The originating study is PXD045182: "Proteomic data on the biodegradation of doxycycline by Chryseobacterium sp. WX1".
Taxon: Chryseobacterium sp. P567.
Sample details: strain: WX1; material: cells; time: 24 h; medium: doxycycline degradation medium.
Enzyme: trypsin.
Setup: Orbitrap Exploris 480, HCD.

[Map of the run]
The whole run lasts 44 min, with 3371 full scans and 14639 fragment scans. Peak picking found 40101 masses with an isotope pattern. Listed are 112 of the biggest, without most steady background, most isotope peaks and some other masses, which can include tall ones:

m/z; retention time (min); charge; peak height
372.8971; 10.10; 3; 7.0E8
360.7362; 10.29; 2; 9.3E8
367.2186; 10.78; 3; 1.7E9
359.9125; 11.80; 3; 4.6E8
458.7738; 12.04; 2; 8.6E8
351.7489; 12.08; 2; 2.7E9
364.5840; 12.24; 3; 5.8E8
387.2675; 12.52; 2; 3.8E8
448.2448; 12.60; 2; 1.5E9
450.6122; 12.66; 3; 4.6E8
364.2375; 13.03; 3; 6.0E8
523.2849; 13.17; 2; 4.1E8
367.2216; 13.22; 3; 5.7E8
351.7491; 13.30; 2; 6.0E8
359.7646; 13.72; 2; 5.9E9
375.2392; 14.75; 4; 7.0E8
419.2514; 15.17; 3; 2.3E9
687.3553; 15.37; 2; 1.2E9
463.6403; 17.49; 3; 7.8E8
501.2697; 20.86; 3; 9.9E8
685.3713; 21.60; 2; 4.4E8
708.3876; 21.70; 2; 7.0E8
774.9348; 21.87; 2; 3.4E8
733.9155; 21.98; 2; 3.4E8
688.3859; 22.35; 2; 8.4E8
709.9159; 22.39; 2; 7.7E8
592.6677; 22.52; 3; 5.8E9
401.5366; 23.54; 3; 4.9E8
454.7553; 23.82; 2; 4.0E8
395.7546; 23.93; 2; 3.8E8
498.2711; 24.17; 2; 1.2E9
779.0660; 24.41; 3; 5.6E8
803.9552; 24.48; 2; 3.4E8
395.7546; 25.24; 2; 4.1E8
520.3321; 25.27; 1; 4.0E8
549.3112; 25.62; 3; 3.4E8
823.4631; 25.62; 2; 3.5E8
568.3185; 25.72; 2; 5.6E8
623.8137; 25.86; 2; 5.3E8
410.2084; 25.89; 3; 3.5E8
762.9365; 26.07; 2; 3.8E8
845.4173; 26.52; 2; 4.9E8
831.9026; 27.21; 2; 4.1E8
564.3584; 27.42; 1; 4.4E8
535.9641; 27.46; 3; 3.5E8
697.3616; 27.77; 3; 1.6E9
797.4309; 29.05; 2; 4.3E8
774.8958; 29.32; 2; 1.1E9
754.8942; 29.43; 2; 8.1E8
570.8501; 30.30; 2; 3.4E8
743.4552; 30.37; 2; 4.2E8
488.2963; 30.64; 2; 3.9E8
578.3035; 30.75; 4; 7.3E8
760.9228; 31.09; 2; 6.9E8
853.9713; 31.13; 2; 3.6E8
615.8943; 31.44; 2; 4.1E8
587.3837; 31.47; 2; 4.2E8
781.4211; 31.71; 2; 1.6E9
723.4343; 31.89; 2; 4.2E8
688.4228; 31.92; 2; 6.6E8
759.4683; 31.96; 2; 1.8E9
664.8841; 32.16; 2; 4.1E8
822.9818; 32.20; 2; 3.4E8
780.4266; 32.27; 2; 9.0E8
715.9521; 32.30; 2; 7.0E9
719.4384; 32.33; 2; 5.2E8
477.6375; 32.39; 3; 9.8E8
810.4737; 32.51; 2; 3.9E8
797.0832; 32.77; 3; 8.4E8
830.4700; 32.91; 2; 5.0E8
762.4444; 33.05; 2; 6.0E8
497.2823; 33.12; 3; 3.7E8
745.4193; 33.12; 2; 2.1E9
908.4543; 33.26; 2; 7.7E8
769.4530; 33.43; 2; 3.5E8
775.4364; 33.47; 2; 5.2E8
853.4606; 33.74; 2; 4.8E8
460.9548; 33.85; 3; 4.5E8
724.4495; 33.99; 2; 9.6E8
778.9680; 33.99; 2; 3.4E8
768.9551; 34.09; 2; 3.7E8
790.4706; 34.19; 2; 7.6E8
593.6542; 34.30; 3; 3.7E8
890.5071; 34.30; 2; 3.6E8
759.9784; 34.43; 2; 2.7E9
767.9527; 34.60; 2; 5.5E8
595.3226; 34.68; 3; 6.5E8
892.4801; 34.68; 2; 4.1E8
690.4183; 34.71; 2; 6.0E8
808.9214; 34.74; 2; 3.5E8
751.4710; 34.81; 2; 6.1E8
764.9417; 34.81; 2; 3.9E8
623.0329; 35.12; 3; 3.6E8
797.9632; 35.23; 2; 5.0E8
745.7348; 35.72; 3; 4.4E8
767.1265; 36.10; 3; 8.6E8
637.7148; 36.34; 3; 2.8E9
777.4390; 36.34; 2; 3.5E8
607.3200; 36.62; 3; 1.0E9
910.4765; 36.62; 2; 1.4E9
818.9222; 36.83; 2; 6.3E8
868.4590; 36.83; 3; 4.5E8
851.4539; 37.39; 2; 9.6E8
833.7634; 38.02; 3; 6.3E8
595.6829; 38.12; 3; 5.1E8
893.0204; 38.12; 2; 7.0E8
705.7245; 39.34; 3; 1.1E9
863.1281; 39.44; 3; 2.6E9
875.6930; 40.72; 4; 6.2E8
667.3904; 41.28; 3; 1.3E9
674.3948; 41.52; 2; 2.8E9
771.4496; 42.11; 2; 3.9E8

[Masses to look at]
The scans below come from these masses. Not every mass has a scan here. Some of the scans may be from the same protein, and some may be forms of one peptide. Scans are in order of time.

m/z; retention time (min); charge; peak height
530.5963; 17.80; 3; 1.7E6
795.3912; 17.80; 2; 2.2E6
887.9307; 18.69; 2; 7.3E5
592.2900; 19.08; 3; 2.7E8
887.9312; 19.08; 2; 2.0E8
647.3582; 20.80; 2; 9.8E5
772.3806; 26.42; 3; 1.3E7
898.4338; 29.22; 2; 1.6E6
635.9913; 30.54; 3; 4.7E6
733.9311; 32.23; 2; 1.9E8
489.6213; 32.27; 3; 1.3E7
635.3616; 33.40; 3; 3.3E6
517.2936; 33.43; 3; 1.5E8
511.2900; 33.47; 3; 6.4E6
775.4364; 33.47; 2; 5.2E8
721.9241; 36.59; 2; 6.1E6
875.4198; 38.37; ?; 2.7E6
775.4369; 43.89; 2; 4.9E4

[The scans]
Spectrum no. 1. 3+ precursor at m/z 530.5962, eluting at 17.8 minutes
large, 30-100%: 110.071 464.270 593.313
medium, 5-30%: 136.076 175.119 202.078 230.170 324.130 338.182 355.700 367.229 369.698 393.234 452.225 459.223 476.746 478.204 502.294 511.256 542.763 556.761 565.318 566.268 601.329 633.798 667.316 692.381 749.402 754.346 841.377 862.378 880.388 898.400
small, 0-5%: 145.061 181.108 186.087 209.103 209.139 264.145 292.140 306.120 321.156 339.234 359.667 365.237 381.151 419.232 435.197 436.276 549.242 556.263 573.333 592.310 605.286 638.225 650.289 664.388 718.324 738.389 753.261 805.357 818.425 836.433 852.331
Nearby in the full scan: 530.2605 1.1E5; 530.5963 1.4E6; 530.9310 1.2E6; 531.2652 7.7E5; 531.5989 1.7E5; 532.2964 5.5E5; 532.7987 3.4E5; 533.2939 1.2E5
Assignment: (tmt)-YAEVGSSTNNYR - 99%
Source protein: SusC/RagA family TonB-linked outer membrane protein (AOB46_06790, A0A0N0IX52, Chryseobacterium indologenes)
What each peak is: {"593.313": "b3", "464.270": "b2", "566.268": "y4", "667.316": "y5", "754.346": "y6", "749.402": "b5", "898.400": "y8", "230.170": "intact tag", "692.381": "b4", "565.318": "a3", "393.234": "b1", "136.076": "immonium Y", "175.119": "y1", "452.225": "y3", "841.377": "y7", "338.182": "y2", "880.388": "y8-H2O", "549.242": "y4-NH3", "664.388": "a4", "818.425": "b6-H2O", "836.433": "b6", "436.276": "a2", "365.237": "a1", "321.156": "y2-NH3", "145.061": "internal GS", "650.289": "y5-NH3", "435.197": "y3-NH3"}

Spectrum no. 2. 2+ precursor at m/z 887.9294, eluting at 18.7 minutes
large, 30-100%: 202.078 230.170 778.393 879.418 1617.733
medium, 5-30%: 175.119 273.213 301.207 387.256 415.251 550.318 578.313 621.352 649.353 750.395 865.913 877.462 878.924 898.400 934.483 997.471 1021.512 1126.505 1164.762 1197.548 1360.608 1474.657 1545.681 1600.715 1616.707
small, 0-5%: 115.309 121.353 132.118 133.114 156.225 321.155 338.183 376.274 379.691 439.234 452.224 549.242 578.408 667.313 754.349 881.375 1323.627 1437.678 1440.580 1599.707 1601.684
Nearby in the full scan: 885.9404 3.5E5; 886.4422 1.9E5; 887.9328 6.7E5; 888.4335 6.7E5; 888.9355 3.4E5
Assignment: unknown

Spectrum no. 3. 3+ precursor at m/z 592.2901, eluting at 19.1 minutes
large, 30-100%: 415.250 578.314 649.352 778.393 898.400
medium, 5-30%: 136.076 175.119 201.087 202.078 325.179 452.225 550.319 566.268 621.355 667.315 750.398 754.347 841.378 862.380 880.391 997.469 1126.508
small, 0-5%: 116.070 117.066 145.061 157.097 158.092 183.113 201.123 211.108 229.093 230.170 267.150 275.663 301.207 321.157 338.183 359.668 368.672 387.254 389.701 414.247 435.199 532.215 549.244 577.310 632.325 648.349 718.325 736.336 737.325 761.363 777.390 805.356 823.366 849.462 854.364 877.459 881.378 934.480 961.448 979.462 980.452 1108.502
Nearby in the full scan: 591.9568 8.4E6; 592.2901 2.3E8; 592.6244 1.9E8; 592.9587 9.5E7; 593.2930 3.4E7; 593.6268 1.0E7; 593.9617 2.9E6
Assignment: not identified

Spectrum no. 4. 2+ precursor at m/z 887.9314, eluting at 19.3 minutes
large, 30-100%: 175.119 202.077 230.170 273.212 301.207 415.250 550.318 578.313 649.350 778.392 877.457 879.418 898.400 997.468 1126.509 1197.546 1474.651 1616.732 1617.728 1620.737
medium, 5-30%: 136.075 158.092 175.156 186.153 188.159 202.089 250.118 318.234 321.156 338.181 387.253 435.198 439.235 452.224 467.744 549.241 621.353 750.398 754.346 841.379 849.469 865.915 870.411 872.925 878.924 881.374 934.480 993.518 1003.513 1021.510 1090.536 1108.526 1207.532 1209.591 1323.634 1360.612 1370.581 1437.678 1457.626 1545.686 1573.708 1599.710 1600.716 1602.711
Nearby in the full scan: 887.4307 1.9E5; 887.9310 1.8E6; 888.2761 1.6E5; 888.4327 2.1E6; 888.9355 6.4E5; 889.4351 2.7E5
Assignment: no confident match

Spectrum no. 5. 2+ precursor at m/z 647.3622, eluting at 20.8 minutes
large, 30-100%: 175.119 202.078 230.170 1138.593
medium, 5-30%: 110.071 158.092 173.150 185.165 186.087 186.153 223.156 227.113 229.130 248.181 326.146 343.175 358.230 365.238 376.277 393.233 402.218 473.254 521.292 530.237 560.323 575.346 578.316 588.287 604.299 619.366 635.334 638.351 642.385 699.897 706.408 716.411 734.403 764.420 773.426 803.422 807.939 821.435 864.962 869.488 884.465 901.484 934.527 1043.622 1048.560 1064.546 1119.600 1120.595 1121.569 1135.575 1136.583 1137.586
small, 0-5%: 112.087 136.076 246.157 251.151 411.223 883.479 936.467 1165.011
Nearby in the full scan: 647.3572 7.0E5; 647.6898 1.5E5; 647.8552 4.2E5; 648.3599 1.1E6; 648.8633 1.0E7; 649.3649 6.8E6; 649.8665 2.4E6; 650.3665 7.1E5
Assignment: (tmt)-YQGGVSLNAR - 99%
Source protein: SusC/RagA family TonB-linked outer membrane protein (AOB46_06790, A0A0N0IX52, Chryseobacterium indologenes)
What each peak is: {"230.170": "intact tag", "175.119": "y1", "821.435": "b6", "901.484": "y9", "393.233": "b1", "773.426": "y8", "734.403": "b5", "706.408": "a5", "1048.560": "b8", "635.334": "b4", "365.238": "a1", "158.092": "y1-NH3", "638.351": "prec-H2O(2+)", "521.292": "b2", "803.422": "b6-H2O", "343.175": "y3-NH3", "934.527": "b7", "716.411": "y7", "229.130": "y2-NH3", "1120.595": "b9 isotope", "578.316": "b3", "1119.600": "b9", "884.465": "y9-NH3", "883.479": "y9-H2O", "112.087": "immonium R-NH3", "136.076": "immonium Y", "246.157": "y2"}

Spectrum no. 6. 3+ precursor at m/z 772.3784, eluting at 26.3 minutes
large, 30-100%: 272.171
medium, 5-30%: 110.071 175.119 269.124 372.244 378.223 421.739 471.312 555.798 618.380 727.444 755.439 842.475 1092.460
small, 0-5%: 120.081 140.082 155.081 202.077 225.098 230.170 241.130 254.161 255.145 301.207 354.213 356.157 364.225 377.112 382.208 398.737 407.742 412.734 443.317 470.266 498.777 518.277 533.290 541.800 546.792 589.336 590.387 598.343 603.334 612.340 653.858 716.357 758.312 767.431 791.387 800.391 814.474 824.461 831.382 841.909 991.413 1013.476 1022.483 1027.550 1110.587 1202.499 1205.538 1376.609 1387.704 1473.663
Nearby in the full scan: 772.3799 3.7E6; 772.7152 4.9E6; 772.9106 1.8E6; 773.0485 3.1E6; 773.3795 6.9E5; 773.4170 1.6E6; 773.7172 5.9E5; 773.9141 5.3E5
Assignment: (tmt)-AAVFHSPGNITC(cam)DTVEDPR - 99%
Source protein: Glutathione-dependent formaldehyde dehydrogenase (EU348_10755, A0A411DMQ7, Chryseobacterium indologenes)
What each peak is: {"272.171": "y2", "618.380": "b4", "110.071": "immonium H", "471.312": "b3", "755.439": "b5", "842.475": "b6", "175.119": "y1", "421.739": "b6(2+)", "269.124": "internal PGN", "555.798": "b9(2+)", "378.223": "b5(2+)", "1092.460": "y9", "372.244": "b2", "727.444": "a5", "255.145": "y2-NH3", "546.792": "b9-H2O(2+)", "814.474": "a6", "612.340": "b10(2+)", "230.170": "intact tag", "1473.663": "y13", "991.413": "y8", "841.909": "b14-H2O(2+)", "800.391": "b13(2+)", "716.357": "y6", "590.387": "a4", "254.161": "y2-H2O", "382.208": "internal PGNI", "443.317": "a3", "653.858": "b11-H2O(2+)", "791.387": "b13-H2O(2+)", "301.207": "b1", "120.081": "immonium F", "498.777": "b8(2+)", "356.157": "internal SPGN", "225.098": "internal HS", "412.734": "b6-H2O(2+)", "831.382": "y7", "824.461": "b6-H2O", "155.081": "internal PG", "377.112": "internal TC(cam)D", "1013.476": "b17-H2O(2+)", "603.334": "b10-H2O(2+)", "1110.587": "b9", "1205.538": "y10", "1022.483": "b17(2+)", "470.266": "b7(2+)", "1376.609": "y12"}

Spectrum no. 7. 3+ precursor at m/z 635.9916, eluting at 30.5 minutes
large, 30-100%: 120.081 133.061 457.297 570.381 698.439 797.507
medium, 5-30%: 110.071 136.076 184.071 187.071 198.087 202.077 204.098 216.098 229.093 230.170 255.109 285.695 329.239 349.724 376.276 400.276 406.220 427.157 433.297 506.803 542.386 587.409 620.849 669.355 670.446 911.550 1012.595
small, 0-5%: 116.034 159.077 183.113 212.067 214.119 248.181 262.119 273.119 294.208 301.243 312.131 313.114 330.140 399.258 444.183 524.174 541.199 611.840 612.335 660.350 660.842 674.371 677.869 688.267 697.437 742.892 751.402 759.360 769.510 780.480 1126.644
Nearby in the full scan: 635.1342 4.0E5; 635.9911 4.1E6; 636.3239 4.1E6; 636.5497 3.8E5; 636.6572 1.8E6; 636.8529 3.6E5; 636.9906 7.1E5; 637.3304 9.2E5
Assignment: (tmt)-VAGLQVNTNNNFGGSAN - 99%
Source protein: SusC/RagA family TonB-linked outer membrane protein (AOB46_06790, A0A0N0IX52, Chryseobacterium indologenes)
What each peak is: {"698.439": "b5", "133.061": "y1", "570.381": "b4", "457.297": "b3", "797.507": "b6", "120.081": "immonium F", "911.550": "b7", "204.098": "y2", "187.071": "y2-NH3", "542.386": "a4", "329.239": "b1", "230.170": "intact tag", "670.446": "a5", "400.276": "b2", "216.098": "internal NT", "229.093": "internal NN", "1012.595": "b8", "198.087": "internal NT-H2O", "780.480": "b6-NH3", "769.510": "a6", "116.034": "y1-NH3", "1126.644": "b9", "301.243": "a1", "159.077": "internal SA", "262.119": "internal NF", "273.119": "y3-H2O", "214.119": "internal VN", "330.140": "y4-H2O", "444.183": "internal NTNN"}

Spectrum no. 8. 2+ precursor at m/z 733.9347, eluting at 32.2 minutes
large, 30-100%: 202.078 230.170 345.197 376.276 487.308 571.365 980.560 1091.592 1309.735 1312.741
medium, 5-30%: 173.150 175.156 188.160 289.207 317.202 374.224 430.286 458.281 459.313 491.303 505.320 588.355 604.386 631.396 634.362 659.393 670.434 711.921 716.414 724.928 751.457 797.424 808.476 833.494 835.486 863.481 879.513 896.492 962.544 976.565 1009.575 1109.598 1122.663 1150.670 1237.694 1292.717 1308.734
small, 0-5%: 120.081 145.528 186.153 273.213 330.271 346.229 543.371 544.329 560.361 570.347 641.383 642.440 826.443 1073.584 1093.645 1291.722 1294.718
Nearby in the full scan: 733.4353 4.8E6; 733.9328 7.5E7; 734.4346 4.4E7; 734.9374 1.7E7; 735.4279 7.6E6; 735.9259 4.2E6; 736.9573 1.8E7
Assignment: (tmt)-SGITAGFIDK(tmt) - 99%
Source protein: SusC/RagA family TonB-linked outer membrane protein (AOB46_06790, A0A0N0IX52, Chryseobacterium indologenes)
What each peak is: {"376.276": "y1", "230.170": "intact tag", "1091.592": "b9", "487.308": "b3", "980.560": "y7", "808.476": "y5", "588.355": "b4", "459.313": "a3", "863.481": "b7", "374.224": "b2", "716.414": "b6", "659.393": "b5", "879.513": "y6", "491.303": "y2", "724.928": "prec-H2O(2+)", "604.386": "y3", "317.202": "b1", "976.565": "b8", "835.486": "a7", "1150.670": "y9", "962.544": "y7-H2O", "751.457": "y4", "631.396": "a5", "289.207": "a1", "560.361": "a4", "641.383": "b5-H2O", "570.347": "b4-H2O", "1093.645": "y8", "346.229": "a2", "1073.584": "b9-H2O", "120.081": "immonium F"}

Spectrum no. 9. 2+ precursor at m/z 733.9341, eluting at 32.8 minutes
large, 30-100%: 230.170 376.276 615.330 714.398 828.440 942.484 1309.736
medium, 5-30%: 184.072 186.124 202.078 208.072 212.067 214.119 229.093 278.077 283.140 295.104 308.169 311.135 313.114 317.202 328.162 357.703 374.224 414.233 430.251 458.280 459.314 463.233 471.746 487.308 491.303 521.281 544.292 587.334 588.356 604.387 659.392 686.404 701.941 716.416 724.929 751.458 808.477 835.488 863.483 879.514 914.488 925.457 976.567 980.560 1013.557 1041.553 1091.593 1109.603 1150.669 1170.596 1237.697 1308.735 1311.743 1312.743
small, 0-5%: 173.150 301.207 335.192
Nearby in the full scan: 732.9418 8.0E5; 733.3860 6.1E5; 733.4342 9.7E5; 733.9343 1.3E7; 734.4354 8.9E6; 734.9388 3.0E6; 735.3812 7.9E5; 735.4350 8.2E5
Same precursor as scan 8. The peaks in common include that scan's y1, y2, y3, y4, y5, y6, y7 and y9.
Assignment: (tmt)-SGITAGFIDK(tmt) - 99%
Source protein: SusC/RagA family TonB-linked outer membrane protein (AOB46_06790, A0A0N0IX52, Chryseobacterium indologenes)
What each peak is: {"230.170": "intact tag", "376.276": "y1", "1091.593": "b9", "980.560": "y7", "487.308": "b3", "588.356": "b4", "808.477": "y5", "863.483": "b7", "459.314": "a3", "374.224": "b2", "716.416": "b6", "659.392": "b5", "879.514": "y6", "491.303": "y2", "724.929": "prec-H2O(2+)", "317.202": "b1", "976.567": "b8", "604.387": "y3", "1150.669": "y9", "835.488": "a7", "751.458": "y4"}

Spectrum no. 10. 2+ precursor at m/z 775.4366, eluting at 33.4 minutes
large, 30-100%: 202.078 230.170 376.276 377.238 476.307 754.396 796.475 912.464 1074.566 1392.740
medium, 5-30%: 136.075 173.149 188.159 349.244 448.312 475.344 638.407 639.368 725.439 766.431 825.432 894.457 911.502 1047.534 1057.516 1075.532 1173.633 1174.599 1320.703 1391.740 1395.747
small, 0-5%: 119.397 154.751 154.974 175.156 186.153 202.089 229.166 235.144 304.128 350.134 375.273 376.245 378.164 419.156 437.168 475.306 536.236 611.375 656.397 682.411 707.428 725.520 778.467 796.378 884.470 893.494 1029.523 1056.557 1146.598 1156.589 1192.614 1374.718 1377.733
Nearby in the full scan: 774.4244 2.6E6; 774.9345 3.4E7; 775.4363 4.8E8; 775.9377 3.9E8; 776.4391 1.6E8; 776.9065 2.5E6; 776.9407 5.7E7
Assignment: (tmt)-FVYDASYVK(tmt) - 99%
Source protein: SusC/RagA family TonB-linked outer membrane protein (AOB46_06790, A0A0N0IX52, Chryseobacterium indologenes)
What each peak is: {"230.170": "intact tag", "754.396": "b4", "377.238": "b1", "376.276": "y1", "796.475": "y5", "476.307": "b2", "1074.566": "y7", "912.464": "b6", "349.244": "a1", "1173.633": "y8", "725.439": "y4", "475.344": "y2", "911.502": "y6", "1174.599": "b8", "1075.532": "b7", "638.407": "y3", "825.432": "b5", "639.368": "b3", "448.312": "a2", "1057.516": "b7-H2O", "766.431": "prec-H2O(2+)", "1047.534": "a7", "136.075": "immonium Y", "894.457": "b6-H2O", "611.375": "a3", "884.470": "a6", "1146.598": "a8", "378.164": "internal VYD", "1056.557": "y7-H2O", "350.134": "internal YDA", "707.428": "y4-H2O", "1156.589": "b8-H2O", "778.467": "y5-H2O", "437.168": "internal YDAS", "893.494": "y6-H2O"}

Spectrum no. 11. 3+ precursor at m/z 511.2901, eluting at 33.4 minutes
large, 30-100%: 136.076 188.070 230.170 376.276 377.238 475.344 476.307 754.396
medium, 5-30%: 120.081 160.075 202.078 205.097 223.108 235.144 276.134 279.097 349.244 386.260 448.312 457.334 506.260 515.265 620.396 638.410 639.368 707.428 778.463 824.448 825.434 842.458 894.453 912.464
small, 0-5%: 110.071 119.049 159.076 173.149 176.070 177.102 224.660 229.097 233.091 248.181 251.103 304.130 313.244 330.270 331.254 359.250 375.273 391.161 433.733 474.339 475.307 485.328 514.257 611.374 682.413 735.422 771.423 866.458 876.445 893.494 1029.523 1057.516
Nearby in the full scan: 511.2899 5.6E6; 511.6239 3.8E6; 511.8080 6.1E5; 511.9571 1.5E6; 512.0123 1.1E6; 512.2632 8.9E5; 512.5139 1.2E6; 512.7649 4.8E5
Against scan 10, this peptide measures about 18.01 Da lighter. Recurring here: that scan's b1, b2, b3, b4, b5, y1, y2 and y3. Moved by the same mass: that scan's b6 to 894.453, b7 to 1057.516, y4 to 707.428, y5 to 778.463, y6 to 893.494.
Assignment: (tmt)-FVYDAS(-h2o)YVK(tmt) - 90%
Source protein: SusC/RagA family TonB-linked outer membrane protein (AOB46_06790, A0A0N0IX52, Chryseobacterium indologenes)
What each peak is: {"136.076": "immonium Y", "376.276": "y1", "754.396": "b4", "475.344": "y2", "476.307": "b2", "230.170": "intact tag", "377.238": "b1", "639.368": "b3", "894.453": "b6", "825.434": "b5", "448.312": "a2", "205.097": "internal S(-h2o)Y-CO", "778.463": "y5", "349.244": "a1", "707.428": "y4", "457.334": "y2-H2O", "120.081": "immonium F", "279.097": "internal YD", "638.410": "y3", "620.396": "y3-H2O", "611.374": "a3", "1029.523": "a7", "866.458": "a6", "233.091": "internal S(-h2o)Y", "893.494": "y6", "876.445": "b6-H2O", "1057.516": "b7", "304.130": "internal AS(-h2o)Y", "359.250": "y1-NH3", "251.103": "internal YD-CO"}

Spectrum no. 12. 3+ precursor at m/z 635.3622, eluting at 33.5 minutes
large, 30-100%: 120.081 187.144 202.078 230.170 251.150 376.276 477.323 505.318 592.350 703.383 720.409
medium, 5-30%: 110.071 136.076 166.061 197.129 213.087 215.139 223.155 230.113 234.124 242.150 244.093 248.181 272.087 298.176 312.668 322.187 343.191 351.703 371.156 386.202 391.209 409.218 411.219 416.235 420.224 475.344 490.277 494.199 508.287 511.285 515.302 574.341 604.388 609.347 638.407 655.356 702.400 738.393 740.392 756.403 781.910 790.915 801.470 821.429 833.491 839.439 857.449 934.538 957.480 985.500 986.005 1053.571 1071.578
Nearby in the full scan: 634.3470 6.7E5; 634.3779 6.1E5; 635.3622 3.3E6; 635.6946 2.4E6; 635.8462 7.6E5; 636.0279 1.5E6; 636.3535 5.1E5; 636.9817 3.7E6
Assignment: LHASVFTTLTLQDTK(tmt) - 99%
Source protein: SusC/RagA family TonB-linked outer membrane protein (AOB46_06790, A0A0N0IX52, Chryseobacterium indologenes)
What each peak is: {"592.350": "y3", "477.323": "y2", "376.276": "y1", "720.409": "y4", "230.170": "intact tag", "120.081": "immonium F", "251.150": "b2", "703.383": "y4-NH3", "187.144": "internal TL-CO", "110.071": "immonium H", "839.439": "b8-H2O", "833.491": "y5", "508.287": "b5", "738.393": "b7-H2O", "1053.571": "b10-H2O", "655.356": "b6", "490.277": "b5-H2O", "351.703": "y4-H2O(2+)", "857.449": "b8", "322.187": "b3", "756.403": "b7", "934.538": "y6", "702.400": "y4-H2O", "420.224": "b8-H2O(2+)", "215.139": "internal TL", "197.129": "internal TL-H2O", "574.341": "y3-H2O", "409.218": "b4", "244.093": "internal QD", "223.155": "a2", "242.150": "internal LQ", "391.209": "b4-H2O", "1071.578": "b10"}

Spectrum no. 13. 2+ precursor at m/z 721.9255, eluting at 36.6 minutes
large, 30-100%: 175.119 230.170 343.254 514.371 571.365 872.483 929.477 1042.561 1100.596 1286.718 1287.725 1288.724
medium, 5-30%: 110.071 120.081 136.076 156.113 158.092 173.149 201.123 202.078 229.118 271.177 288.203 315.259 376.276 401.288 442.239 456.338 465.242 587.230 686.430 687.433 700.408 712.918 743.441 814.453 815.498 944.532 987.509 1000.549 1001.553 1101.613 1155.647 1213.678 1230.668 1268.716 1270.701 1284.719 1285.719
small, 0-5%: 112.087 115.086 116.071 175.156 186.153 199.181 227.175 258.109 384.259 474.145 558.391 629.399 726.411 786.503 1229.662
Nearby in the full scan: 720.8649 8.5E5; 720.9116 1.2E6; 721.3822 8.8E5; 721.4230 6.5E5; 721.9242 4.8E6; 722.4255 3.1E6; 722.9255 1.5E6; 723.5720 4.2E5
Assignment: (tmt)-ILDENDIILR - 99%
Source protein: Glutathione-dependent formaldehyde dehydrogenase (EU348_10755, A0A411DMQ7, Chryseobacterium indologenes)
What each peak is: {"929.477": "b6", "230.170": "intact tag", "514.371": "y4", "175.119": "y1", "1100.596": "y9", "571.365": "b3", "872.483": "y7", "343.254": "b1", "1042.561": "b7", "315.259": "a1", "456.338": "b2", "1155.647": "b8", "987.509": "y8", "271.177": "y2-NH3", "700.408": "b4", "743.441": "y6", "158.092": "y1-NH3", "288.203": "y2", "401.288": "y3", "712.918": "prec-H2O(2+)", "814.453": "b5", "229.118": "internal LD", "201.123": "internal LD-CO", "384.259": "y3-NH3", "227.175": "internal II", "629.399": "y5", "112.087": "immonium R-NH3", "199.181": "internal II-CO", "474.145": "internal DEND", "726.411": "y6-NH3"}

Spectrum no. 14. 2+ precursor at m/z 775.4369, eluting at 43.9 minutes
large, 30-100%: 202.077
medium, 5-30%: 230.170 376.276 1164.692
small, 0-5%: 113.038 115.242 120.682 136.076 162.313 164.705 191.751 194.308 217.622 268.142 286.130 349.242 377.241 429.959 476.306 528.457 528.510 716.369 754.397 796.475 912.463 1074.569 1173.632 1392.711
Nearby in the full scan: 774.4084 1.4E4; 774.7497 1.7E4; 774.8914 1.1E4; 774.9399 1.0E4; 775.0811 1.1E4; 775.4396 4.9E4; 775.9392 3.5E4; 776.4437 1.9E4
The same precursor as scan 10, but 10 min later. The peaks in common include that scan's b1, b2, b4, b6, y1, y5, y7 and y8.
Assignment: (tmt)-FVYDASYVK(tmt) - 99%
Source protein: SusC/RagA family TonB-linked outer membrane protein (AOB46_06790, A0A0N0IX52, Chryseobacterium indologenes)
What each peak is: {"230.170": "intact tag", "376.276": "y1", "754.397": "b4", "796.475": "y5", "1173.632": "y8", "1074.569": "y7", "136.076": "immonium Y", "377.241": "b1", "349.242": "a1", "476.306": "b2", "912.463": "b6"}

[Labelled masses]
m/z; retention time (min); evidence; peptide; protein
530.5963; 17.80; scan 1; (tmt)-YAEVGSSTNNYR; SusC/RagA family TonB-linked outer membrane protein (A0A0N0IX52)
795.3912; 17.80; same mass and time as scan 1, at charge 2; (tmt)-YAEVGSSTNNYR; SusC/RagA family TonB-linked outer membrane protein (A0A0N0IX52)
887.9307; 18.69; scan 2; unassigned; -
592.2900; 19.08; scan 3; unassigned; -
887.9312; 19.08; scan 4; unassigned; -
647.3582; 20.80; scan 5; (tmt)-YQGGVSLNAR; SusC/RagA family TonB-linked outer membrane protein (A0A0N0IX52)
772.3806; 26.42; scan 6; (tmt)-AAVFHSPGNITC(cam)DTVEDPR; Glutathione-dependent formaldehyde dehydrogenase (A0A411DMQ7)
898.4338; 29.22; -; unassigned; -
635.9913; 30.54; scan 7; (tmt)-VAGLQVNTNNNFGGSAN; SusC/RagA family TonB-linked outer membrane protein (A0A0N0IX52)
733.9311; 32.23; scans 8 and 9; (tmt)-SGITAGFIDK(tmt); SusC/RagA family TonB-linked outer membrane protein (A0A0N0IX52)
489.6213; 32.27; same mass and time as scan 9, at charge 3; (tmt)-SGITAGFIDK(tmt); SusC/RagA family TonB-linked outer membrane protein (A0A0N0IX52)
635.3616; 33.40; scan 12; LHASVFTTLTLQDTK(tmt); SusC/RagA family TonB-linked outer membrane protein (A0A0N0IX52)
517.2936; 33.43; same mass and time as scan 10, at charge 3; (tmt)-FVYDASYVK(tmt); SusC/RagA family TonB-linked outer membrane protein (A0A0N0IX52)
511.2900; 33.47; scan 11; (tmt)-FVYDAS(-h2o)YVK(tmt); SusC/RagA family TonB-linked outer membrane protein (A0A0N0IX52)
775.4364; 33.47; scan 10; (tmt)-FVYDASYVK(tmt); SusC/RagA family TonB-linked outer membrane protein (A0A0N0IX52)
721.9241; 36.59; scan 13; (tmt)-ILDENDIILR; Glutathione-dependent formaldehyde dehydrogenase (A0A411DMQ7)
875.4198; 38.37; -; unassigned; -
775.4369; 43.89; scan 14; (tmt)-FVYDASYVK(tmt); SusC/RagA family TonB-linked outer membrane protein (A0A0N0IX52)

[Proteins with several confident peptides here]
- Scans 1, 5, 7, 8, 9, 10, 11, 12 and 14: 6 peptides of SusC/RagA family TonB-linked outer membrane protein (AOB46_06790, A0A0N0IX52, Chryseobacterium indologenes). These scans cover residues 80-96, 188-197, 332-346, 615-626, 756-765 and 898-906 of its 982 residues.
- Scans 6 and 13: 2 peptides of Glutathione-dependent formaldehyde dehydrogenase (EU348_10755, A0A411DMQ7, Chryseobacterium indologenes). These scans cover residues 3-31 of its 392 residues.